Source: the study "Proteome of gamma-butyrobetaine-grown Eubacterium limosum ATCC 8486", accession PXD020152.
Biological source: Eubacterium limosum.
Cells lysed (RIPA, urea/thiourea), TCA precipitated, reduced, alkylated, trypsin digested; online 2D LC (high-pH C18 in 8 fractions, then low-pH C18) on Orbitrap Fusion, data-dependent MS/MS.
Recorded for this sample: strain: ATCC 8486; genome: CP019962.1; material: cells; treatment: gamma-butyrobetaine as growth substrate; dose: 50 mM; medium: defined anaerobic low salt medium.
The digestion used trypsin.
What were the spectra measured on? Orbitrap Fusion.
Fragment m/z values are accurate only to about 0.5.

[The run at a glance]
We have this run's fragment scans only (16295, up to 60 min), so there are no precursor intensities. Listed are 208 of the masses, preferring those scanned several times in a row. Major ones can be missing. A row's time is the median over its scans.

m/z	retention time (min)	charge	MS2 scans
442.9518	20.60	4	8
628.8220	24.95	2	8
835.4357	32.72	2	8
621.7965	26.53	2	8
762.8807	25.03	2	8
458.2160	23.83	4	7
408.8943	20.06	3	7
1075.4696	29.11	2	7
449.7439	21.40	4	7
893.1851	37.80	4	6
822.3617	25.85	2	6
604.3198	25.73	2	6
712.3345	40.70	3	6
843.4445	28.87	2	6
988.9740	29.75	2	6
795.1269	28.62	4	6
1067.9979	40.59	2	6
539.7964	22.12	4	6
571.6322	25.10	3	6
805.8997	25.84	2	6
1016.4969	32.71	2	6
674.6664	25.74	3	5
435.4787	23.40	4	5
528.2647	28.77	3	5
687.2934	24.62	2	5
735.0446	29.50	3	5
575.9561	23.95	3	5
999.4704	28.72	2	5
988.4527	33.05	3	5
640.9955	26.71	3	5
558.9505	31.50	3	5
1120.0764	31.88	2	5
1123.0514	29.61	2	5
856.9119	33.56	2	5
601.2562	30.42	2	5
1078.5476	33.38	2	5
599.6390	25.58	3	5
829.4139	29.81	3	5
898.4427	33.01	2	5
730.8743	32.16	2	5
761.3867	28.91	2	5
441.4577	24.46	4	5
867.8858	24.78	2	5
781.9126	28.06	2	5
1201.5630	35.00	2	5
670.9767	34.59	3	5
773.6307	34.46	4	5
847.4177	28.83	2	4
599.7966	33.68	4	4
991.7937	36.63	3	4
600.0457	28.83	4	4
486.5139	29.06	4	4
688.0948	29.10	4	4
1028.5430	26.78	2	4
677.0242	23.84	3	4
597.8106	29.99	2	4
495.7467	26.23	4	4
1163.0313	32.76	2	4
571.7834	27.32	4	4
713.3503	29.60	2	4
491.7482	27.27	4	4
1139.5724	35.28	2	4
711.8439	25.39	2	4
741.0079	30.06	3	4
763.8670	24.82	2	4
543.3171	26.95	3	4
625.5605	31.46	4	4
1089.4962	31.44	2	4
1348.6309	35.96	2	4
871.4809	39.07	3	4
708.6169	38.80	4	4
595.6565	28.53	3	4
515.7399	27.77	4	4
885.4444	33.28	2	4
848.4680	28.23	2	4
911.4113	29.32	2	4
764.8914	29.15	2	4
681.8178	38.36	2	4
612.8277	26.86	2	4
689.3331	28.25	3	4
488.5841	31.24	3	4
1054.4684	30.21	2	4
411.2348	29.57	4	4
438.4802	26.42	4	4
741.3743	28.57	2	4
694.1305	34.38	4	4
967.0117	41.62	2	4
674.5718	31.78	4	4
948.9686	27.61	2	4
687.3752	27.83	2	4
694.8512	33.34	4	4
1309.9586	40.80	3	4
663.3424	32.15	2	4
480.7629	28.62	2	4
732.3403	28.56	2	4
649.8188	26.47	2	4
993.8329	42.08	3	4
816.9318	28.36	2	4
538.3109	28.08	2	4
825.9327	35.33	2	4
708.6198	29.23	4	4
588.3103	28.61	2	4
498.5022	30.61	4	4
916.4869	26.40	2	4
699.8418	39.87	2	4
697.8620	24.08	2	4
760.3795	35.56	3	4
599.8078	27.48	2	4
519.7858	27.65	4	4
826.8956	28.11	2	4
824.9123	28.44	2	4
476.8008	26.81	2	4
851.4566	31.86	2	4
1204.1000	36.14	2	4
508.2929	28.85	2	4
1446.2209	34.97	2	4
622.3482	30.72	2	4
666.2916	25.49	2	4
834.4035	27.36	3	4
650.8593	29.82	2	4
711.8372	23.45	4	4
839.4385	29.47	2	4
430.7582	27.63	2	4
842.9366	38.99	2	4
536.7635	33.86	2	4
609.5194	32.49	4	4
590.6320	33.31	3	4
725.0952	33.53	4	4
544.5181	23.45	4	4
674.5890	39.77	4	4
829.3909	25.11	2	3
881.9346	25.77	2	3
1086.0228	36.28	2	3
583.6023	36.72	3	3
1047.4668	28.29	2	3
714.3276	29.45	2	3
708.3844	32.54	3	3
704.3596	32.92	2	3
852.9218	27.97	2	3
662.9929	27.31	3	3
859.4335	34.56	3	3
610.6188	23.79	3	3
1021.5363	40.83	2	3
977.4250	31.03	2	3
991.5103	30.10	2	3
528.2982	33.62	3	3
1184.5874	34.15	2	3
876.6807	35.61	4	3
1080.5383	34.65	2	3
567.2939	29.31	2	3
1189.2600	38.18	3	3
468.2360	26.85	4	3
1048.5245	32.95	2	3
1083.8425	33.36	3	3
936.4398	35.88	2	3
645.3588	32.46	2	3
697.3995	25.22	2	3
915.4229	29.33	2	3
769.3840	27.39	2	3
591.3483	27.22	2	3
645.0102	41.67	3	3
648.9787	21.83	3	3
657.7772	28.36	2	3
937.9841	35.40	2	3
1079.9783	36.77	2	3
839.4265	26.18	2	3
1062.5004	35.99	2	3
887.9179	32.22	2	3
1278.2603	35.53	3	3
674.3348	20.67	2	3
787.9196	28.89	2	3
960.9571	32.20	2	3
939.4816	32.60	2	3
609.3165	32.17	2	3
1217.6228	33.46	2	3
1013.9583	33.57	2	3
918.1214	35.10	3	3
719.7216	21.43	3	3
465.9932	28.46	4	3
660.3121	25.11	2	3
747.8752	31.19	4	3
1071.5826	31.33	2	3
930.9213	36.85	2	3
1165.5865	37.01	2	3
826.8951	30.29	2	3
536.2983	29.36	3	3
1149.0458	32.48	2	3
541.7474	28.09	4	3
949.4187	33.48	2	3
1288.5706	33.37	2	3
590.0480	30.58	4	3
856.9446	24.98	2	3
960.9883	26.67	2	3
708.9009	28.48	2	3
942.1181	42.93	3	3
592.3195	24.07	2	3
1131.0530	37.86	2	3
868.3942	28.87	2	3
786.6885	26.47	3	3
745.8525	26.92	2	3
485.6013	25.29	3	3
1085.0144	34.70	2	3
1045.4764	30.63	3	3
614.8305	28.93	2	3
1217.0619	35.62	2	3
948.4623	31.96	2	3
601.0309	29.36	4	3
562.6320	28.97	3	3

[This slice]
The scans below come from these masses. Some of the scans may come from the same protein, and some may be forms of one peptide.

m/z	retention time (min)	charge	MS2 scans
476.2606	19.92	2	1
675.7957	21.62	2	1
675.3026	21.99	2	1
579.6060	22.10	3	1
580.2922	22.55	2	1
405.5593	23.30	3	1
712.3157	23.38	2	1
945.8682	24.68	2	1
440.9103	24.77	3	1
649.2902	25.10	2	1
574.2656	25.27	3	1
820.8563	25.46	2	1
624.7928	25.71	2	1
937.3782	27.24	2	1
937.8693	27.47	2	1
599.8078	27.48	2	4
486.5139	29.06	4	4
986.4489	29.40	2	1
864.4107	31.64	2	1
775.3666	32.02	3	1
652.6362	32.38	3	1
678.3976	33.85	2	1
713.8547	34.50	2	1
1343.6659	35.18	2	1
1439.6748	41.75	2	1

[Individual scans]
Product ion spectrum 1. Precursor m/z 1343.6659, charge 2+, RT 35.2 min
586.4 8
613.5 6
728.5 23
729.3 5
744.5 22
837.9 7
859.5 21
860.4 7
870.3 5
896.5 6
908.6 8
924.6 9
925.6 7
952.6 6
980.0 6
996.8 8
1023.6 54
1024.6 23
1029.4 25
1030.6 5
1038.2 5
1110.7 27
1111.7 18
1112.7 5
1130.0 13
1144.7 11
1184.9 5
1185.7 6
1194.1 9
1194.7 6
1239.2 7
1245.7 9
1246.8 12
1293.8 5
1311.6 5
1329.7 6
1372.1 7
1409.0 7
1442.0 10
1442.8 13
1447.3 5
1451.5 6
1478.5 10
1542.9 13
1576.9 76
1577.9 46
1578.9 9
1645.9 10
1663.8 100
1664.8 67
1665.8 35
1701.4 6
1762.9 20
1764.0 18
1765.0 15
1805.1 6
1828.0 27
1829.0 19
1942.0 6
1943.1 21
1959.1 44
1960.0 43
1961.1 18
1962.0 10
Putative peptide: IWELADPVVSPAYTDGLN(+0.98)GTPNEVK
Probability: 0.98
Source protein: F420-0--gamma-glutamyl ligase (B2M23_04005, A0AAC9QS91)
Peaks accounted for:
* 1663.8 = y16+
* 1576.9 = y15+
* 1664.8 = y16+ M+1
* 1023.6 = b9+
* 1577.9 = y15+ M+1
* 1959.1 = y19+
* 1960.0 = y19+ M+1
* 1828.0 = b17+
* 1110.7 = b10+
* 728.5 = b6+
* 1024.6 = b9+ M+1
* 744.5 = y7+
* 1943.1 = b18+
* 859.5 = y8+
* 1762.9 = y17+
* 1829.0 = b17+ M+1
* 1111.7 = b10+ M+1
* 1764.0 = y17+ M+1
* 1130.0 = y22++
* 1542.9 = b14+
* 1144.7 = y11+
* 1645.9 = y16-H2O+
* 1194.1 = y23++
* 1245.7 = y12+
* 924.6 = b8+
* 586.4 = y5+
* 860.4 = y8+ M+1
* 925.6 = b8+ M+1
* 613.5 = b5+
* 980.0 = y19++
* 1942.0 = y19-NH3+
* 896.5 = a8+
* 729.3 = b6+ M+1

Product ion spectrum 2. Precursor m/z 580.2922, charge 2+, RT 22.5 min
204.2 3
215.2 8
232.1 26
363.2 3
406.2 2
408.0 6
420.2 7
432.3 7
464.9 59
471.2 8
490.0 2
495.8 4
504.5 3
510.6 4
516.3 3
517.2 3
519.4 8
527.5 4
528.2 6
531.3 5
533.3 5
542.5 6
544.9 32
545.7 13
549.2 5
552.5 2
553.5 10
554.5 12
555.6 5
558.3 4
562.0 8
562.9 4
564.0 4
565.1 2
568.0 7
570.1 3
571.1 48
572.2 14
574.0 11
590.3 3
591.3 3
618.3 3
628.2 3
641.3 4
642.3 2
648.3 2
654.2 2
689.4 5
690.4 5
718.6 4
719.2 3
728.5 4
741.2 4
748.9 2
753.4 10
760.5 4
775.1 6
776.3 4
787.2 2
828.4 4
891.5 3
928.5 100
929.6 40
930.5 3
Putative peptide: AC(+57.02)PAAAVSGEVK
Probability: 0.99
Source protein: NADH dehydrogenase (B2M23_16040, A0AAC9W4I4)
Peaks accounted for:
* 928.5 = y10+
* 464.9 = y10++
* 571.1 = precursor-H2O++
* 929.6 = y10+ M+1
* 544.9 = y11++
* 232.1 = b2+
* 471.2 = b5+
* 519.4 = y5+
* 432.3 = y4+
* 689.4 = y7+
* 728.5 = b8+
* 760.5 = y8+
* 641.3 = b7+
* 618.3 = y6+

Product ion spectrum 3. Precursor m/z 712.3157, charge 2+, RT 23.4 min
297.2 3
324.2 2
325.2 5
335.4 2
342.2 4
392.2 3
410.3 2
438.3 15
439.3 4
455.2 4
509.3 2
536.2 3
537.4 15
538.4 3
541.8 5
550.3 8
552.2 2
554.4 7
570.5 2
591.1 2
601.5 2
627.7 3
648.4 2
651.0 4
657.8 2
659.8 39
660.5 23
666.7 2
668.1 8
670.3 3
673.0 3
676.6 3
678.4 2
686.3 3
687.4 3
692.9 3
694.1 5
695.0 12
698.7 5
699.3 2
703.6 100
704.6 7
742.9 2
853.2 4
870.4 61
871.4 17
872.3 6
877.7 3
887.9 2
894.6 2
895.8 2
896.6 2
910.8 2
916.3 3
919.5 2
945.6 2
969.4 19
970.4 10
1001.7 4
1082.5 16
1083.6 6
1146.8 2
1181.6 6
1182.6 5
Putative peptide: QNVLVC(+57.02)C(+57.02)GTGC(+57.02)R
Probability: 0.99
Source protein: NADH dehydrogenase (B2M23_16040, A0AAC9W4I4)
Peaks accounted for:
* 703.6 = precursor-H2O++
* 870.4 = y7+
* 969.4 = y8+
* 871.4 = y7+ M+1
* 1082.5 = y9+
* 537.4 = b5-NH3+
* 438.3 = b4-NH3+
* 970.4 = y8+ M+1
* 550.3 = y5+
* 554.4 = b5+
* 1181.6 = y10+
* 1083.6 = y9+ M+1
* 325.2 = b3-NH3+
* 1182.6 = y10+ M+1
* 541.8 = y9++
* 439.3 = b4-NH3+ M+1
* 342.2 = b3+
* 392.2 = y3+
* 538.4 = b5-NH3+ M+1
* 324.2 = b3-H2O+

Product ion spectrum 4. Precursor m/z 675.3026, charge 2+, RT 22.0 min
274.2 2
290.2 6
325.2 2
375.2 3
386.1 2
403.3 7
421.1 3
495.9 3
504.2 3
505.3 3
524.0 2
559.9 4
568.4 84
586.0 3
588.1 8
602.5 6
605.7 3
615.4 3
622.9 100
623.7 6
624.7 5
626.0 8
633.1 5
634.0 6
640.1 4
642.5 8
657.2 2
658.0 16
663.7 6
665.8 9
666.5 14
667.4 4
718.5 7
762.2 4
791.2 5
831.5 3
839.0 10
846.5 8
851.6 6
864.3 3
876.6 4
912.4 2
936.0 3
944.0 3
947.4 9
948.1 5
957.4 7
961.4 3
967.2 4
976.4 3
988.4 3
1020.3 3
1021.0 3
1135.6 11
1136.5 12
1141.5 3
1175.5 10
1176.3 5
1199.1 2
Putative peptide: TLC(+57.02)EEENAEVR
Probability: 0.99
Source protein: F420-0--gamma-glutamyl ligase (B2M23_04005, A0AAC9QS91)
Peaks accounted for:
* 568.4 = y9++
* 666.5 = precursor-H2O++
* 1135.6 = y9+
* 1175.5 = b10+
* 947.4 = b8+
* 846.5 = y7+
* 588.1 = y5+
* 957.4 = y8-H2O+
* 403.3 = y3+
* 633.1 = b5+
* 762.2 = b6+
* 876.6 = b7+
* 375.2 = b3+
* 504.2 = b4+
* 615.4 = b5-H2O+
* 274.2 = y2+

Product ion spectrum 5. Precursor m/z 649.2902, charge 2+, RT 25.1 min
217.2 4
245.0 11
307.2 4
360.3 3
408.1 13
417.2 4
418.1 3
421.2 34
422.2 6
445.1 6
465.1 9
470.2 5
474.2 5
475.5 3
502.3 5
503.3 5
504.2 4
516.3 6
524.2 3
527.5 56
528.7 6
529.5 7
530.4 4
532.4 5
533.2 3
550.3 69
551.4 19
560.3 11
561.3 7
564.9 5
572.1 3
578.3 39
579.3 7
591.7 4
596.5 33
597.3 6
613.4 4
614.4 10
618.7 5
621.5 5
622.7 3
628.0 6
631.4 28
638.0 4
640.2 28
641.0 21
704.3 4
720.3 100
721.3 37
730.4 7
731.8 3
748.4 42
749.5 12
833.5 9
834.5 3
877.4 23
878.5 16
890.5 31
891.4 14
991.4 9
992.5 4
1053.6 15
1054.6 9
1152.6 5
Putative peptide: DEYGLAVENC(+57.02)K
Probability: 0.99
Source protein: NADH dehydrogenase (B2M23_16040, A0AAC9W4I4)
Peaks accounted for:
* 720.3 = y6+
* 550.3 = y4+
* 527.5 = y9++
* 748.4 = b7+
* 578.3 = b5+
* 721.3 = y6+ M+1
* 421.2 = y3+
* 890.5 = y8+
* 640.2 = precursor-H2O++
* 631.4 = b6-H2O+ or y5-H2O+
* 877.4 = b8+
* 551.4 = y4+ M+1
* 878.5 = b8+ M+1
* 1053.6 = y9+
* 891.4 = y8+ M+1
* 408.1 = b3+
* 749.5 = b7+ M+1
* 560.3 = b5-H2O+
* 245.0 = b2+
* 465.1 = b4+
* 1054.6 = y9+ M+1
* 991.4 = b9+
* 833.5 = y7+
* 730.4 = b7-H2O+
* 579.3 = b5+ M+1
* 422.2 = y3+ M+1
* 992.5 = b9+ M+1
* 217.2 = a2+
* 307.2 = y2+
* 834.5 = y7+ M+1

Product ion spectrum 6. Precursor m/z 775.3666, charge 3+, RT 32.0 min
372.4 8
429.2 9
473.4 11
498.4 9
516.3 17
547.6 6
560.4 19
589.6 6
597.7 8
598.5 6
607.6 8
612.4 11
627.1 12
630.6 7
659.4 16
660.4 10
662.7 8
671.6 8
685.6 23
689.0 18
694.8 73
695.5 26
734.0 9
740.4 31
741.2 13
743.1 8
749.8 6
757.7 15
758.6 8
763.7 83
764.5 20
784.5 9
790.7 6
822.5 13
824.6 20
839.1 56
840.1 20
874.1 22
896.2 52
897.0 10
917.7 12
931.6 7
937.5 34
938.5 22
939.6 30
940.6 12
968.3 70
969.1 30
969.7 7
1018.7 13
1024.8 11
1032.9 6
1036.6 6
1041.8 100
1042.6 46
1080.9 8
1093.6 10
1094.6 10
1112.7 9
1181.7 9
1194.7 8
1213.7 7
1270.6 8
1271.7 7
Putative peptide: ELFGSNPHTFTGVDYVSYYK
Probability: 0.99
Source protein: F420-0--gamma-glutamyl ligase (B2M23_04005, A0AAC9QS91)
Peaks accounted for:
* 1041.8 = y18++
* 694.8 = b13++ or y18+++
* 968.3 = y17++
* 839.1 = y14++
* 896.2 = y15++
* 937.5 = y7+
* 939.6 = y16++
* 685.6 = b13-H2O++
* 874.1 = b16-H2O++
* 938.5 = y7+ M+1
* 824.6 = b15-H2O++
* 560.4 = y4+
* 516.3 = b5-H2O+
* 659.4 = y5+
* 822.5 = y6+
* 917.7 = b17-H2O++
* 473.4 = y3+
* 1093.6 = y9+
* 429.2 = b4-H2O+
* 671.6 = y11++
* 1270.6 = b12-H2O+
* 1194.7 = y10+
* 743.1 = b14-H2O++
* 372.4 = b3-H2O+
* 1213.7 = b11-H2O+
* 1036.6 = y8+
* 547.6 = y9++
* 790.7 = y13++

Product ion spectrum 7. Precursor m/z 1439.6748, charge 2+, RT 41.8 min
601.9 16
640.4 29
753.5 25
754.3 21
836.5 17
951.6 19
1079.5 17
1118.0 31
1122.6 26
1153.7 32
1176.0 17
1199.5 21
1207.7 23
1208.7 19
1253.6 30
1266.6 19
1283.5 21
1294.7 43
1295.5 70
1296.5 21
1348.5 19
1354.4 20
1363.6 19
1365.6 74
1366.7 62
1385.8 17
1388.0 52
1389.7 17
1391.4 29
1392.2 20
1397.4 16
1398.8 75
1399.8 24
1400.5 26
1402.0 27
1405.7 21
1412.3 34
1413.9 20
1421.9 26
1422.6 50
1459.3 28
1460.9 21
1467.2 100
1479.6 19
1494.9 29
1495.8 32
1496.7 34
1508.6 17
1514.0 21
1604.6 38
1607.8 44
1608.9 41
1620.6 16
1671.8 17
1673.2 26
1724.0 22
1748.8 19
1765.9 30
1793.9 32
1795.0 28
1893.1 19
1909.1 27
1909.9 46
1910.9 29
Putative peptide: EGDDLAGIVVDSVLEASQNEGFDLNDR at M+1
Probability: 0.85
Source protein: F420-0--gamma-glutamyl ligase (B2M23_04005, A0AAC9QS91)
Peaks accounted for:
* 1365.6 = y12+
* 1366.7 = y12+ M+1
* 1607.8 = y14+
* 1294.7 = y11+
* 1608.9 = y14+ M+1
* 1793.9 = y16+
* 640.4 = b7-H2O+
* 1494.9 = b15-H2O+ or y13+
* 1795.0 = y16+ M+1
* 753.5 = b8-H2O+
* 1207.7 = y10+
* 1208.7 = y10+ M+1
* 951.6 = b10-H2O+
* 1079.5 = y9+
* 836.5 = y7+

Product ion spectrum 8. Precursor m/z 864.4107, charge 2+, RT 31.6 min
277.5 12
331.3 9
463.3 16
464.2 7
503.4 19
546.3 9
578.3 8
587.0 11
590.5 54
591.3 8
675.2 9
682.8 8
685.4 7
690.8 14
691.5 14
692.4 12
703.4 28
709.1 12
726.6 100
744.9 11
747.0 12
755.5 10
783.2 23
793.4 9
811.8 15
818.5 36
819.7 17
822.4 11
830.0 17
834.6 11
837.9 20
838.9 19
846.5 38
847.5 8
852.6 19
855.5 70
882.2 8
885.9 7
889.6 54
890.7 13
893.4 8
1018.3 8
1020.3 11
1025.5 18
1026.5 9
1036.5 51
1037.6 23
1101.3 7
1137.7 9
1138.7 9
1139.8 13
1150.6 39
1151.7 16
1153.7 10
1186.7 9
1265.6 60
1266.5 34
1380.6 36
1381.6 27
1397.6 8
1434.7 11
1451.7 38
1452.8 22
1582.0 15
Putative peptide: YLADN(+0.98)NFADLSGDALK
Probability: 0.85
Alternative assignments: YLADNN(+0.98)FADLSGDALK (prob. 0.10)
Same sequence; the site is what is uncertain.
Source protein: F420-0--gamma-glutamyl ligase (B2M23_04005, A0AAC9QS91)
Peaks accounted for (first sequence):
* 726.6 = y14++
* 855.5 = precursor-H2O++
* 1265.6 = y12+
* 590.5 = y6+
* 889.6 = y9+
* 1036.5 = y10+
* 1150.6 = y11+
* 1451.7 = y14+
* 818.5 = y8+
* 1380.6 = y13+
* 1266.5 = y12+ M+1
* 703.4 = y7+
* 1381.6 = y13+ M+1
* 1037.6 = y10+ M+1
* 783.2 = y15++
* 1452.8 = y14+ M+1
* 503.4 = y5+
* 1025.5 = b9+
* 463.3 = b4+
* 1151.7 = y11+ M+1
* 690.8 = y13++
* 890.7 = y9+ M+1
* 692.4 = b6+
* 822.4 = b7-NH3+
* 1434.7 = y14-NH3+
* 331.3 = y3+
* 1026.5 = b9+ M+1
* 591.3 = y6+ M+1
* 893.4 = b8-NH3+
* 578.3 = b5+
* 1397.6 = b13+
* 685.4 = y7-H2O+

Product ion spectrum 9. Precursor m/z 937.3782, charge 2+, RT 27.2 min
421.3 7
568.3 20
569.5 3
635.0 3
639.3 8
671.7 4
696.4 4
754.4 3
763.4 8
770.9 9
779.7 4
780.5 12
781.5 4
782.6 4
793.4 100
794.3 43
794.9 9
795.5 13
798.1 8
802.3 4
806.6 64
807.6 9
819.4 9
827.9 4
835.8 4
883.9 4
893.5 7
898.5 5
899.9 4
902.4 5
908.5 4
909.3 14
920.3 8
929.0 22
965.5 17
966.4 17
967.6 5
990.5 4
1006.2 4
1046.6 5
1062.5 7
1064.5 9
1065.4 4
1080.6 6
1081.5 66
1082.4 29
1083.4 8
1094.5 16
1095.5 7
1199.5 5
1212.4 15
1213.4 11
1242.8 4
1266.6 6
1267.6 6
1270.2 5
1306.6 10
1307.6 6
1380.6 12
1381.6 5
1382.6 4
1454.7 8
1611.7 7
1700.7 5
Putative peptide: YVAC(+57.02)NGDEGDPGAFMDR
Probability: 0.99
Source protein: NADH dehydrogenase (B2M23_16040, A0AAC9W4I4)
Peaks accounted for:
* 793.4 = y7+
* 1081.5 = b10+
* 806.6 = y15++
* 794.3 = y7+ M+1
* 1082.4 = b10+ M+1
* 568.3 = y4+
* 966.4 = b9+
* 965.5 = y9+
* 1094.5 = y10+
* 909.3 = b8+
* 780.5 = b7+
* 1380.6 = y13+
* 1306.6 = b13+
* 770.9 = y14++
* 1064.5 = b10-NH3+
* 763.4 = b7-NH3+
* 639.3 = y5+
* 421.3 = y3+
* 1611.7 = y15+
* 1095.5 = y10+ M+1
* 1266.6 = y12+
* 1307.6 = b13+ M+1
* 1267.6 = y12+ M+1
* 1381.6 = y13+ M+1
* 967.6 = b9+ M+1
* 908.5 = y8+
* 781.5 = b7+ M+1
* 1065.4 = b10-NH3+ M+1
* 696.4 = y6+
* 569.5 = y4+ M+1

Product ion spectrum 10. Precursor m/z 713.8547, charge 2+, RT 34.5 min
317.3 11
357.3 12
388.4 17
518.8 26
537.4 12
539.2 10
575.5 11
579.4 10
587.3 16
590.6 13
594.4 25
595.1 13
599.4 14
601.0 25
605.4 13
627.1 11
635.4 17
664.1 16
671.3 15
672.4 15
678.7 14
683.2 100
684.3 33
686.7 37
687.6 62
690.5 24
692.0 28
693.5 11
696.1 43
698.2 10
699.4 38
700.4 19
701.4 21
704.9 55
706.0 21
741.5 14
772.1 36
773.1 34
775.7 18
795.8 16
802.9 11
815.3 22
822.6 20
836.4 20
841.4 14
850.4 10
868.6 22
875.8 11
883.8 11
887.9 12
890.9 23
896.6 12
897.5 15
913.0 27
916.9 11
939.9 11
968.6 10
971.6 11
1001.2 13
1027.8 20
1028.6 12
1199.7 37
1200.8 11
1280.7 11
Putative peptide: NIEVMVFGDGAFK
Probability: 0.99
Source protein: F420-0--gamma-glutamyl ligase (B2M23_04005, A0AAC9QS91)
Peaks accounted for:
* 704.9 = precursor-H2O++
* 686.7 = b6+
* 1199.7 = y11+
* 594.4 = y6+
* 822.6 = y8-H2O+
* 587.3 = b5+
* 741.5 = y7+
* 537.4 = y5+
* 357.3 = b3+
* 971.6 = y9+
* 1280.7 = b12+
* 1200.8 = y11+ M+1

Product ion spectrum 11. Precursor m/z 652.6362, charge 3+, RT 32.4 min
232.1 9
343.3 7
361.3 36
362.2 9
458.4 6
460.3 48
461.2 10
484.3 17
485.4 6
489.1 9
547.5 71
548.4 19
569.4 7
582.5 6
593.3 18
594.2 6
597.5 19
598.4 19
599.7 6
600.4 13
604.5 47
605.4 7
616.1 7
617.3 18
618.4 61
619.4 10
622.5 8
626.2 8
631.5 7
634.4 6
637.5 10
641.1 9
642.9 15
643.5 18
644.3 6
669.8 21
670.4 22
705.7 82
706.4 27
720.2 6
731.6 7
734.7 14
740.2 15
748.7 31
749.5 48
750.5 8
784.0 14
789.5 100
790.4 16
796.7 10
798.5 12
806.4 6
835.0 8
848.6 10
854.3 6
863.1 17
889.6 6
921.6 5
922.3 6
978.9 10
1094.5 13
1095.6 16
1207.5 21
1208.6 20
Putative peptide: GGGAFVC(+57.02)GESTALMASVEGR
Probability: 0.99
Source protein: NADH dehydrogenase (B2M23_16040, A0AAC9W4I4)
Peaks accounted for:
* 789.5 = b17-H2O++
* 705.7 = b15++
* 547.5 = y5+
* 618.4 = y6+
* 749.5 = y7+
* 460.3 = y4+
* 604.5 = b13++
* 361.3 = y3+
* 748.7 = b16++
* 1207.5 = b13+
* 669.8 = b14++
* 1208.6 = b13+ M+1
* 548.4 = y5+ M+1
* 863.1 = b18++
* 734.7 = y14++
* 784.0 = y15++
* 1094.5 = b12+
* 600.4 = y6-H2O+
* 798.5 = b17++
* 848.6 = y16-H2O++
* 461.2 = y4+ M+1
* 619.4 = y6+ M+1
* 232.1 = y2+
* 362.2 = y3+ M+1
* 626.2 = y12++
* 750.5 = y7+ M+1
* 343.3 = y3-H2O+
* 921.6 = y18++

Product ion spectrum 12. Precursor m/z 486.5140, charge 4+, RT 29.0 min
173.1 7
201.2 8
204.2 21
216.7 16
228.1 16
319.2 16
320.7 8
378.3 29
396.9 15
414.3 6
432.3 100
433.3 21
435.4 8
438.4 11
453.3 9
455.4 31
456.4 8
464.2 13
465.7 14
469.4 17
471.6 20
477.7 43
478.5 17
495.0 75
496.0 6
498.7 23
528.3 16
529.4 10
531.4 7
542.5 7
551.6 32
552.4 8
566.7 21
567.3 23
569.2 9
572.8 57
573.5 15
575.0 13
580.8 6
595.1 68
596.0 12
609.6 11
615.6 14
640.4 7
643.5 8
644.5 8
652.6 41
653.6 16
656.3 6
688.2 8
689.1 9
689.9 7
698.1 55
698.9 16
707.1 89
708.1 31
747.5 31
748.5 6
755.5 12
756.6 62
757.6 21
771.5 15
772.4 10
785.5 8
Putative peptide: VKPEDADSIIKDTVLDGK
Probability: 0.99
Source protein: NADH dehydrogenase (B2M23_16040, A0AAC9W4I4)
Peaks accounted for:
* 432.3 = y4+
* 707.1 = b13++
* 495.0 = y9++
* 595.1 = y11++
* 756.6 = b14++
* 572.8 = y16+++
* 698.1 = b13-H2O++
* 652.6 = y12++
* 551.6 = y10++
* 747.5 = y7+
* 378.3 = b7++
* 433.3 = y4+ M+1
* 204.2 = y2+
* 478.5 = b9++
* 469.4 = b9-H2O++
* 319.2 = y3+
* 228.1 = b2+
* 755.5 = b7+
* 569.2 = b5+
* 688.2 = y13++
* 320.7 = b6++
* 643.5 = y12-H2O++
* 640.4 = b6+
* 531.4 = y5+
* 656.3 = b12++
* 414.3 = y4-H2O+
* 748.5 = y7+ M+1

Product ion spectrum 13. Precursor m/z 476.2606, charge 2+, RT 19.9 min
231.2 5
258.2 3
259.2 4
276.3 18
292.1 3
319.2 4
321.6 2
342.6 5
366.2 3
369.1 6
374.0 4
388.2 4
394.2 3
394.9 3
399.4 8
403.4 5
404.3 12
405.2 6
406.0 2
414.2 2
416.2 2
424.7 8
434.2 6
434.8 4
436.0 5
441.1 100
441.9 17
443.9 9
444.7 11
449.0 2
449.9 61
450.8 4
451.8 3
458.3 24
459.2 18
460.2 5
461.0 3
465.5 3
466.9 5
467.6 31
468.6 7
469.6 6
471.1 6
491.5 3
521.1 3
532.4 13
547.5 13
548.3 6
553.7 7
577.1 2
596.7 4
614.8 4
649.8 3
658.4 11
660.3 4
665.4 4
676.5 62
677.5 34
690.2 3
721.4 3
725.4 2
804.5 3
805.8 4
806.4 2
Putative peptide: FKELGTEK
Probability: 0.98
Source protein: NADH dehydrogenase (B2M23_16040, A0AAC9W4I4)
Peaks accounted for:
* 676.5 = y6+
* 677.5 = y6+ M+1
* 467.6 = precursor-H2O++
* 276.3 = y2+ or b2+
* 547.5 = y5+
* 658.4 = y6-H2O+ or b6-H2O+
* 388.2 = b3-NH3+

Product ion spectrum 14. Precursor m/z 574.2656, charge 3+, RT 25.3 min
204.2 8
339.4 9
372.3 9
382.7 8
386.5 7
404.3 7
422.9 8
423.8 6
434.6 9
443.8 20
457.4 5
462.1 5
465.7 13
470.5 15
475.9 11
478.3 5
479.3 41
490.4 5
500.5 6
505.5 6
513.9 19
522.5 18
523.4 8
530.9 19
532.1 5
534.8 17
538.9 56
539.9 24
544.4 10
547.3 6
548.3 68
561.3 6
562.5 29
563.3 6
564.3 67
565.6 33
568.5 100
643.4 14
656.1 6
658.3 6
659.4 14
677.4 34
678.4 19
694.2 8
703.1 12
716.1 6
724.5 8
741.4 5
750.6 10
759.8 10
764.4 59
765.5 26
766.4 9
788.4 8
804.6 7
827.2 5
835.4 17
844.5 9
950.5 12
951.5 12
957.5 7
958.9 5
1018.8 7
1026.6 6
Putative peptide: IC(+57.02)HTMQDASLC(+57.02)SLGK
Probability: 0.99
Source protein: NADH dehydrogenase (B2M23_16040, A0AAC9W4I4)
Peaks accounted for:
* 568.5 = precursor-H2O+++
* 564.3 = y5+
* 764.4 = y7+
* 479.3 = b8++
* 677.4 = y6+
* 765.5 = y7+ M+1
* 443.8 = b7++
* 678.4 = y6+ M+1
* 513.9 = b9-H2O++
* 835.4 = y8+
* 659.4 = b11++ or y6-H2O+
* 950.5 = y9+
* 703.1 = b12++
* 475.9 = y9++
* 759.8 = b13++
* 750.6 = b13-H2O++
* 339.4 = y6++
* 382.7 = y7++
* 204.2 = y2+
* 724.5 = y13++
* 404.3 = y4+
* 804.6 = y14++
* 957.5 = b8+
* 656.1 = y12++
* 547.3 = y5-NH3+

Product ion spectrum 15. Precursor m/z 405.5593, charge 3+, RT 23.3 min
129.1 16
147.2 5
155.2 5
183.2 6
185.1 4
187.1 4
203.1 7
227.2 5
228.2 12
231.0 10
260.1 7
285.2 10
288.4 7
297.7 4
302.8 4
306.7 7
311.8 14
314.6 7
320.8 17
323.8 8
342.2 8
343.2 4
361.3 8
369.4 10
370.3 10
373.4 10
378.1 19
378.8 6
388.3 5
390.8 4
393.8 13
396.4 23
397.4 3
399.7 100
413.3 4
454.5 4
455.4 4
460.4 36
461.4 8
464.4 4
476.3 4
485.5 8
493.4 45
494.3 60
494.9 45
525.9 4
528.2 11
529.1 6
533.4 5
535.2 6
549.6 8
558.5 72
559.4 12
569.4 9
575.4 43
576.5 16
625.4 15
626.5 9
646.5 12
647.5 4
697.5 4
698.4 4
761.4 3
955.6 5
Against scan 12, the neutral mass is about 728.37 Da lighter. The peaks in common include that scan's b2+, b5+, b6++ and b7++. Moved by the same mass, divided by the ion's charge: that scan's y11++ to 231.0 (y4++ here), y12++ to 288.4 (y5++ here), y13++ to 323.8 (y6++ here).
Putative peptide: VKPEDADSIIK
Probability: 0.99
Source protein: NADH dehydrogenase (B2M23_16040, A0AAC9W4I4)
Peaks accounted for:
* 399.7 = precursor-H2O+++
* 558.5 = y10++
* 494.3 = y9++
* 575.4 = y5+
* 460.4 = y4+
* 378.1 = b7++
* 320.8 = b6++
* 129.1 = y1-H2O+
* 576.5 = y5+ M+1
* 311.8 = b6-H2O++
* 646.5 = y6+
* 228.2 = b2+
* 285.2 = b5++
* 369.4 = b7-H2O++
* 231.0 = y4++
* 373.4 = y3+
* 569.4 = b5+
* 485.5 = y9-H2O++
* 461.4 = y4+ M+1
* 323.8 = y6++
* 260.1 = y2+
* 288.4 = y5++
* 147.2 = y1+
* 955.6 = b9+
* 454.5 = b4+
* 647.5 = y6+ M+1
* 761.4 = y7+

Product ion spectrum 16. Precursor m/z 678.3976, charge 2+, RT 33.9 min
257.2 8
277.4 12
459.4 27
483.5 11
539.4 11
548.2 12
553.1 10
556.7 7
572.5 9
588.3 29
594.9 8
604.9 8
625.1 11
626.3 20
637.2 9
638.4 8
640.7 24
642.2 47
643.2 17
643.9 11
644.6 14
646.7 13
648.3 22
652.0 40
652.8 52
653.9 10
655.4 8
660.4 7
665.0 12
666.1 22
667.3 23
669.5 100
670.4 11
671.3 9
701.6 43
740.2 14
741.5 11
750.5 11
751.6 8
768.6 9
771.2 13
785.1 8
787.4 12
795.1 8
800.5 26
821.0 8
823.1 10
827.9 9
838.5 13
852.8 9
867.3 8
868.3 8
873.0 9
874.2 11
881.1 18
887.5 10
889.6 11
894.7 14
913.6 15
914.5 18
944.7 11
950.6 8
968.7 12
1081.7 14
Putative peptide: ANGSLLVLEALQK
Probability: 0.99
Source protein: NADH dehydrogenase (B2M23_16040, A0AAC9W4I4)
Peaks accounted for:
* 669.5 = precursor-H2O++
* 701.6 = y6+
* 588.3 = y5+
* 459.4 = y4+
* 800.5 = y7+
* 913.6 = y8+
* 1081.7 = b11+
* 968.7 = b10+
* 750.5 = b8-H2O+
* 539.4 = b6-NH3+
* 768.6 = b8+
* 655.4 = b7+
* 257.2 = y2-H2O+
* 950.6 = b10-H2O+

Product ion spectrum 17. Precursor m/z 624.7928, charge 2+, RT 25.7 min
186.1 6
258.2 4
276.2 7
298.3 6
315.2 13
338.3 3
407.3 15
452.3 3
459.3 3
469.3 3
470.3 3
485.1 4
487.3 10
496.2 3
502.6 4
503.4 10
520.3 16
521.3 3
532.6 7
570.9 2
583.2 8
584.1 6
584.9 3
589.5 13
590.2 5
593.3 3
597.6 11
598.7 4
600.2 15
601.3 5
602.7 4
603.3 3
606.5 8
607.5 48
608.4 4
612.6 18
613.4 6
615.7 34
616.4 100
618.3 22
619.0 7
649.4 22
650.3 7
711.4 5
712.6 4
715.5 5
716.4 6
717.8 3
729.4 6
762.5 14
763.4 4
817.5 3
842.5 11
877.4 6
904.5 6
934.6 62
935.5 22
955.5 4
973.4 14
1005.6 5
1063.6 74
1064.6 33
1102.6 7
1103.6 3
Putative peptide: GQEGDIELMEK
Probability: 0.99
Source protein: NADH dehydrogenase (B2M23_16040, A0AAC9W4I4)
Peaks accounted for:
* 1063.6 = y9+
* 934.6 = y8+
* 615.7 = precursor-H2O++
* 1064.6 = y9+ M+1
* 935.5 = y8+ M+1
* 649.4 = y5+
* 520.3 = y4+
* 600.2 = b6+
* 407.3 = y3+
* 762.5 = y6+
* 973.4 = b9+
* 315.2 = b3+
* 842.5 = b8+
* 487.3 = b5+
* 1102.6 = b10+
* 650.3 = y5+ M+1
* 276.2 = y2+
* 877.4 = y7+
* 729.4 = b7+
* 186.1 = b2+
* 298.3 = b3-NH3+
* 601.3 = b6+ M+1
* 711.4 = b7-H2O+
* 955.5 = b9-H2O+
* 258.2 = y2-H2O+
* 763.4 = y6+ M+1
* 470.3 = b5-NH3+
* 469.3 = b5-H2O+
* 521.3 = y4+ M+1
* 1103.6 = b10+ M+1

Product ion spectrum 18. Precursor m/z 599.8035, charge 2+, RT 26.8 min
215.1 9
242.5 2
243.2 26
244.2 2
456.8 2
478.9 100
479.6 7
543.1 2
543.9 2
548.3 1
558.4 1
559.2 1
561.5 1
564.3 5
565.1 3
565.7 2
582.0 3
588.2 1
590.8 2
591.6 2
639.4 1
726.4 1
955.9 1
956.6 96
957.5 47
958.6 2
Putative peptide: IEPADISYYK
Probability: 0.90
Source protein: NADH dehydrogenase (B2M23_16040, A0AAC9W4I4)
Peaks accounted for:
* 478.9 = y8++
* 956.6 = y8+
* 957.5 = y8+ M+1
* 243.2 = b2+
* 215.1 = a2+
* 590.8 = precursor-H2O++
* 639.4 = b6+
* 726.4 = b7+

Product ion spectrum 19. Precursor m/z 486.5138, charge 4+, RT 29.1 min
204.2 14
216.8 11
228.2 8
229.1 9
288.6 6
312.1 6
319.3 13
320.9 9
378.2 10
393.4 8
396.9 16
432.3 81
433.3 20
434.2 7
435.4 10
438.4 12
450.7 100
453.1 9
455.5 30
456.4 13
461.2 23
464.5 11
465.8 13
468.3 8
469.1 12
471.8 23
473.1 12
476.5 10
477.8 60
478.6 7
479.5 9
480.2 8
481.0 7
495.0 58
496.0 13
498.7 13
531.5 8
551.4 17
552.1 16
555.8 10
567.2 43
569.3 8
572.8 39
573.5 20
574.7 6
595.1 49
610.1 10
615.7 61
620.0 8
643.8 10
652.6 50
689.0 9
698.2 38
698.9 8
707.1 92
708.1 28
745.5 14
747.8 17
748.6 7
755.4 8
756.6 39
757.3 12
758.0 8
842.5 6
Same precursor as scan 12 and at about the same time. Recurring here: that scan's y2+, y3+, y4+, y5+, y9++, y11++, y12++ and y16+++.
Putative peptide: VKPEDADSIIKDTVLDGK
Probability: 0.99
Source protein: NADH dehydrogenase (B2M23_16040, A0AAC9W4I4)
Peaks accounted for:
* 707.1 = b13++
* 432.3 = y4+
* 615.7 = y17+++
* 495.0 = y9++
* 652.6 = y12++
* 595.1 = y11++
* 572.8 = y16+++
* 756.6 = b14++
* 433.3 = y4+ M+1
* 551.4 = y10++ or b5-H2O+
* 745.5 = y14++
* 204.2 = y2+
* 319.3 = y3+
* 216.8 = y4++
* 378.2 = b7++
* 320.9 = b6++
* 755.4 = b7+
* 228.2 = b2+
* 531.5 = y5+
* 569.3 = b5+
* 842.5 = b8+

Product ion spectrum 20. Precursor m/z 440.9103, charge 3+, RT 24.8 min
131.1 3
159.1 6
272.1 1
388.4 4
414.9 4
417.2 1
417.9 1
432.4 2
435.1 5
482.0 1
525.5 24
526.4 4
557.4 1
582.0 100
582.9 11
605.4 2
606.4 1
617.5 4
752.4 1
Putative peptide: SAISEYIANKPK
Probability: 0.99
Source protein: F420-0--gamma-glutamyl ligase (B2M23_04005, A0AAC9QS91)
Peaks accounted for:
* 582.0 = y10++
* 525.5 = y9++
* 159.1 = b2+
* 435.1 = precursor-H2O+++
* 617.5 = y11++
* 388.4 = y10+++
* 131.1 = a2+
* 557.4 = y5+

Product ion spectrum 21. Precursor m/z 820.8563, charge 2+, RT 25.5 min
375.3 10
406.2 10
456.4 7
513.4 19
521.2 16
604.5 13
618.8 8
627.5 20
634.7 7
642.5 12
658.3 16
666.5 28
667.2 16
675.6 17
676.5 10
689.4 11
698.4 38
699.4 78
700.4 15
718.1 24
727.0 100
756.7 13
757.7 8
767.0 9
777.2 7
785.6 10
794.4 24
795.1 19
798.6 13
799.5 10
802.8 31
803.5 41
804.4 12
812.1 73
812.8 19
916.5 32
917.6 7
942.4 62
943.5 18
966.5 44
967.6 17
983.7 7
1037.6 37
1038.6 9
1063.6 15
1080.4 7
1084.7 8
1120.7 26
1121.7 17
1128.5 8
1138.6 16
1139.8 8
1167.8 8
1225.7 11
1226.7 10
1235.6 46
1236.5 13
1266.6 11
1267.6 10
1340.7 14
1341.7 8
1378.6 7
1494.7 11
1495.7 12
Putative peptide: STGC(+57.02)N(+0.98)GFC(+57.02)ENGPIVK
Probability: 0.99
Source protein: NADH dehydrogenase (B2M23_16040, A0AAC9W4I4)
Peaks accounted for:
* 727.0 = y13++
* 812.1 = precursor-H2O++
* 1235.6 = y11+
* 698.4 = y12++
* 916.5 = y8+
* 1120.7 = y10+
* 718.1 = y13-H2O++
* 627.5 = y6+
* 513.4 = y5+
* 1121.7 = y10+ M+1
* 521.2 = b5+
* 1063.6 = y9+
* 1236.5 = y11+ M+1
* 1495.7 = b14+ M+1
* 1494.7 = b14+
* 406.2 = b4+
* 1128.5 = b10+
* 456.4 = y4+
* 777.2 = y14++
* 917.6 = y8+ M+1

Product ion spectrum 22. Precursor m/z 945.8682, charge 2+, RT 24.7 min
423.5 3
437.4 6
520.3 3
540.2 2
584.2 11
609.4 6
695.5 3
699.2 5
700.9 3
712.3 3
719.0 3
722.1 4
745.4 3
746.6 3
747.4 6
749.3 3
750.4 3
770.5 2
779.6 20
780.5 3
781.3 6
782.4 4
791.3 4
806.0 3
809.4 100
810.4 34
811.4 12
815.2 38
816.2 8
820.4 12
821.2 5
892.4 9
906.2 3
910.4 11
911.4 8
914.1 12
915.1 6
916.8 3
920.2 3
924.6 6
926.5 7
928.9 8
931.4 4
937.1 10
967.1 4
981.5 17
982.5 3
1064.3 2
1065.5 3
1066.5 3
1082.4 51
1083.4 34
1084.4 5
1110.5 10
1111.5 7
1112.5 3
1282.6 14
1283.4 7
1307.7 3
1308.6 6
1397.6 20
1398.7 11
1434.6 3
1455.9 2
Relative to scan 9, the neutral mass is about 16.98 Da heavier. Moved by the same mass, divided by the ion's charge: scan 9's y13+ to 1397.6, y14++ to 779.6, y15++ to 815.2.
Putative peptide: YVAC(+57.02)N(+0.98)GDEGDPGAFM(+15.99)DR
Probability: 0.98
Source protein: NADH dehydrogenase (B2M23_16040, A0AAC9W4I4)
Peaks accounted for:
* 809.4 = y7+
* 1082.4 = b10+
* 815.2 = y15++
* 810.4 = y7+ M+1
* 1083.4 = b10+ M+1
* 1397.6 = y13+
* 779.6 = y14++
* 981.5 = y9+
* 1282.6 = y12+
* 584.2 = y4+
* 910.4 = b8+
* 1398.7 = y13+ M+1
* 1110.5 = y10+
* 937.1 = precursor-H2O++
* 892.4 = b8-H2O+
* 911.4 = b8+ M+1
* 1111.5 = y10+ M+1
* 781.3 = b7+
* 437.4 = y3+
* 609.4 = b5+
* 791.3 = y7-H2O+
* 782.4 = b7+ M+1
* 982.5 = y9+ M+1
* 1065.5 = b10-NH3+
* 712.3 = y6+

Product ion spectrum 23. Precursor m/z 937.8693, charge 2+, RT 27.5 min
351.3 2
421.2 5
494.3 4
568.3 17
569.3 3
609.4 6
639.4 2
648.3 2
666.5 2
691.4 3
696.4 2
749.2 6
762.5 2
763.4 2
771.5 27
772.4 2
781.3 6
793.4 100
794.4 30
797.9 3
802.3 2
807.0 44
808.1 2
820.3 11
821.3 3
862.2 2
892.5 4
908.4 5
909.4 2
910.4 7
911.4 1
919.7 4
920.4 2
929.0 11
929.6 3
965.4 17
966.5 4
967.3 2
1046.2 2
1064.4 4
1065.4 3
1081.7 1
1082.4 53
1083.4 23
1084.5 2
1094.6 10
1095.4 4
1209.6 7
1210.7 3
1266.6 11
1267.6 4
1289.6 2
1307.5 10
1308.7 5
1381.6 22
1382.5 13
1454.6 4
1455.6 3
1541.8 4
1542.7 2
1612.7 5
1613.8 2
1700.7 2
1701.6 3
Against scan 9, this peptide measures about 0.98 Da heavier. The peaks in common include that scan's y5+, y6+, y7+, y8+, y9+, y10+, y12+ and y15++.
Putative peptide: YVAC(+57.02)N(+0.98)GDEGDPGAFMDR
Probability: 0.99
Source protein: NADH dehydrogenase (B2M23_16040, A0AAC9W4I4)
Peaks accounted for:
* 793.4 = y7+
* 1082.4 = b10+
* 807.0 = y15++
* 794.4 = y7+ M+1
* 771.5 = y14++
* 1083.4 = b10+ M+1
* 1381.6 = y13+
* 568.3 = y4+
* 965.4 = y9+
* 1382.5 = y13+ M+1
* 1266.6 = y12+
* 929.0 = precursor-H2O++
* 1307.5 = b13+
* 1094.6 = y10+
* 910.4 = b8+
* 1209.6 = y11+
* 609.4 = b5+
* 781.3 = b7+
* 908.4 = y8+
* 1612.7 = y15+
* 421.2 = y3+
* 1308.7 = b13+ M+1
* 1454.6 = b14+
* 1095.4 = y10+ M+1
* 966.5 = y9+ M+1
* 892.5 = b8-H2O+
* 1064.4 = b10-H2O+
* 1541.8 = y14+
* 494.3 = b4+
* 1267.6 = y12+ M+1
* 569.3 = y4+ M+1
* 691.4 = y13++
* 1455.6 = b14+ M+1
* 1701.6 = b16+ M+1
* 1210.7 = y11+ M+1
* 639.4 = y5+
* 648.3 = b6-H2O+
* 763.4 = b7-H2O+
* 1542.7 = y14+ M+1
* 1613.8 = y15+ M+1
* 696.4 = y6+
* 1700.7 = b16+
* 909.4 = y8+ M+1
* 1289.6 = b13-H2O+
* 911.4 = b8+ M+1

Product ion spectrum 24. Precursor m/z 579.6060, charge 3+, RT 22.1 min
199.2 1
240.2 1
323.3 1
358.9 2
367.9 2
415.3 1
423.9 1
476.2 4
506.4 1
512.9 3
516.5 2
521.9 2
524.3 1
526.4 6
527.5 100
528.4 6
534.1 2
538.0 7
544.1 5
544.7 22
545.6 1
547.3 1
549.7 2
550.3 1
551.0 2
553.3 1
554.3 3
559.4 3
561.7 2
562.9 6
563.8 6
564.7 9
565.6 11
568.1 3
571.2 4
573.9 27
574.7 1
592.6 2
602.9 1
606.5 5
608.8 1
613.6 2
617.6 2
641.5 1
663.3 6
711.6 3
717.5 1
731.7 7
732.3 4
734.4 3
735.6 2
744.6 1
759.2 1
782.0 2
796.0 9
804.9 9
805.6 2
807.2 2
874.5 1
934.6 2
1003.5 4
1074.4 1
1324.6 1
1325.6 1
Putative peptide: YFRDEYEAHIHEK
Probability: 0.99
Source protein: NADH dehydrogenase (B2M23_16040, A0AAC9W4I4)
Peaks accounted for:
* 573.9 = precursor-H2O+++
* 565.6 = b4-NH3+
* 796.0 = b12++
* 538.0 = b8++
* 731.7 = b11++
* 526.4 = y4+
* 606.5 = b9++
* 1003.5 = b7+
* 734.4 = y6+
* 711.6 = b5+
* 554.3 = a4+
* 367.9 = y6++
* 735.6 = y6+ M+1

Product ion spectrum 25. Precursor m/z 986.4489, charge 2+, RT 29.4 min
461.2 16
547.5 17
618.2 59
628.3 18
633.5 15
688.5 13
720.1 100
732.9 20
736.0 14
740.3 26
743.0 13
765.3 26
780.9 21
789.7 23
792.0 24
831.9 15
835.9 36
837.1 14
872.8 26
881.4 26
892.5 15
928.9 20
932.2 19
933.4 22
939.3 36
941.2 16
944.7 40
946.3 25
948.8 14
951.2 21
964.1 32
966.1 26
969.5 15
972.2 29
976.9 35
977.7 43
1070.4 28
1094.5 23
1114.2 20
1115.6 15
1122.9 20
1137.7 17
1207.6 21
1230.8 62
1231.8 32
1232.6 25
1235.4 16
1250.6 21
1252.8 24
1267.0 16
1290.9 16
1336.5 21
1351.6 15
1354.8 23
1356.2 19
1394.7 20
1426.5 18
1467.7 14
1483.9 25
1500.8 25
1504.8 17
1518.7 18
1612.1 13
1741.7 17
Relative to scan 11, this peptide measures about 16.00 Da heavier. The peaks in common include scan 11's b12+, b13+, y5+ and y6+. Moved by the same mass, divided by the ion's charge: that scan's y7+ to 765.3, y15++ to 792.0.
Putative peptide: GGGAFVC(+57.02)GESTALM(+15.99)ASVEGR
Probability: 0.90
Source protein: NADH dehydrogenase (B2M23_16040, A0AAC9W4I4)
Peaks accounted for:
* 618.2 = y6+
* 977.7 = precursor-H2O++
* 765.3 = y7+
* 1483.9 = y14+
* 792.0 = y15++
* 1354.8 = b14+
* 1094.5 = b12+
* 1207.6 = b13+
* 1336.5 = b14-H2O+
* 1137.7 = y11+
* 547.5 = y5+
* 461.2 = a6+
* 688.5 = b8-H2O+

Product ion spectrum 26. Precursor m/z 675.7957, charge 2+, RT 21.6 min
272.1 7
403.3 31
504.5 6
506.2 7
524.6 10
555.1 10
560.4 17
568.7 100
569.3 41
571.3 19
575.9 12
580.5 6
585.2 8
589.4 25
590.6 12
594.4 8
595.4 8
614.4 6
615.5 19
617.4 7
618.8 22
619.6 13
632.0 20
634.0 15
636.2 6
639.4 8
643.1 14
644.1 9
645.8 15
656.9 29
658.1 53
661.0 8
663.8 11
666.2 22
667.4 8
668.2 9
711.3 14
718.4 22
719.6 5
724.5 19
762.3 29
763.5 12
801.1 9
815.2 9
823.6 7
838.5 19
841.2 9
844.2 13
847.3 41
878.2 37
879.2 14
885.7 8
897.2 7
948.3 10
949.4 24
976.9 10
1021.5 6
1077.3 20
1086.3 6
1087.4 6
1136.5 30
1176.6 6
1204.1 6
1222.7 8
Relative to scan 4, the neutral mass is about 0.99 Da heavier. Shared peaks include that scan's b6+, y3+ and y9++.
Putative peptide: TLC(+57.02)EEEN(+0.98)AEVR
Probability: 0.95
Source protein: F420-0--gamma-glutamyl ligase (B2M23_04005, A0AAC9QS91)
Peaks accounted for:
* 568.7 = y9++
* 847.3 = y7+
* 403.3 = y3+
* 1136.5 = y9+
* 762.3 = b6+
* 589.4 = y5+
* 718.4 = y6+
* 1077.3 = b9+
* 571.3 = y5-H2O+
* 763.5 = b6+ M+1
* 590.6 = y5+ M+1
* 948.3 = b8+
* 1176.6 = b10+
* 719.6 = y6+ M+1

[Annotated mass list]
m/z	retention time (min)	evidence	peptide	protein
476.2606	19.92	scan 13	FKELGTEK	NADH dehydrogenase (A0AAC9W4I4)
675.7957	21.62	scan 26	TLC(+57.02)EEEN(+0.98)AEVR	F420-0--gamma-glutamyl ligase (A0AAC9QS91)
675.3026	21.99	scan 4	TLC(+57.02)EEENAEVR	F420-0--gamma-glutamyl ligase (A0AAC9QS91)
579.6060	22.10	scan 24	YFRDEYEAHIHEK	NADH dehydrogenase (A0AAC9W4I4)
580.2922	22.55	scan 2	AC(+57.02)PAAAVSGEVK	NADH dehydrogenase (A0AAC9W4I4)
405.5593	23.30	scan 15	VKPEDADSIIK	NADH dehydrogenase (A0AAC9W4I4)
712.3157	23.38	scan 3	QNVLVC(+57.02)C(+57.02)GTGC(+57.02)R	NADH dehydrogenase (A0AAC9W4I4)
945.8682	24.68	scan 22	YVAC(+57.02)N(+0.98)GDEGDPGAFM(+15.99)DR	NADH dehydrogenase (A0AAC9W4I4)
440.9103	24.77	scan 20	SAISEYIANKPK	F420-0--gamma-glutamyl ligase (A0AAC9QS91)
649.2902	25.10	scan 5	DEYGLAVENC(+57.02)K	NADH dehydrogenase (A0AAC9W4I4)
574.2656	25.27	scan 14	IC(+57.02)HTMQDASLC(+57.02)SLGK	NADH dehydrogenase (A0AAC9W4I4)
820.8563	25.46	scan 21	STGC(+57.02)N(+0.98)GFC(+57.02)ENGPIVK	NADH dehydrogenase (A0AAC9W4I4)
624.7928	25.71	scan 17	GQEGDIELMEK	NADH dehydrogenase (A0AAC9W4I4)
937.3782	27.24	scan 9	YVAC(+57.02)NGDEGDPGAFMDR	NADH dehydrogenase (A0AAC9W4I4)
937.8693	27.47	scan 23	YVAC(+57.02)N(+0.98)GDEGDPGAFMDR	NADH dehydrogenase (A0AAC9W4I4)
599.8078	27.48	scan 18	IEPADISYYK	NADH dehydrogenase (A0AAC9W4I4)
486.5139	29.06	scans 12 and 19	VKPEDADSIIKDTVLDGK	NADH dehydrogenase (A0AAC9W4I4)
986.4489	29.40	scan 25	GGGAFVC(+57.02)GESTALM(+15.99)ASVEGR	NADH dehydrogenase (A0AAC9W4I4)
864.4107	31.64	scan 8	YLADN(+0.98)NFADLSGDALK (site uncertain)	F420-0--gamma-glutamyl ligase (A0AAC9QS91)
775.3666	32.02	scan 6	ELFGSNPHTFTGVDYVSYYK	F420-0--gamma-glutamyl ligase (A0AAC9QS91)
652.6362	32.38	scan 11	GGGAFVC(+57.02)GESTALMASVEGR	NADH dehydrogenase (A0AAC9W4I4)
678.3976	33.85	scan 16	ANGSLLVLEALQK	NADH dehydrogenase (A0AAC9W4I4)
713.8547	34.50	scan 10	NIEVMVFGDGAFK	F420-0--gamma-glutamyl ligase (A0AAC9QS91)
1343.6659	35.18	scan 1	IWELADPVVSPAYTDGLN(+0.98)GTPNEVK	F420-0--gamma-glutamyl ligase (A0AAC9QS91)
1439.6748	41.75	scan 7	EGDDLAGIVVDSVLEASQNEGFDLNDR at M+1	F420-0--gamma-glutamyl ligase (A0AAC9QS91)

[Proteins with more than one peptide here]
- Scans 1, 4, 6, 7, 8, 10, 20 and 26: 7 peptides of F420-0--gamma-glutamyl ligase (B2M23_04005, A0AAC9QS91). These scans cover residues 19-45, 147-177, 275-287, 293-317 and 320-347 of its 397 residues.
- Scans 2, 3, 5, 9, 11, 12, 13, 14, 15, 16, 17, 18, 19, 21, 22, 23, 24 and 25: 14 peptides of NADH dehydrogenase (B2M23_16040, A0AAC9W4I4). These scans cover residues 3-27, 44-86, 187-203, 235-245, 275-294, 337-344, 477-502, 514-526 and 555-566 of its 599 residues.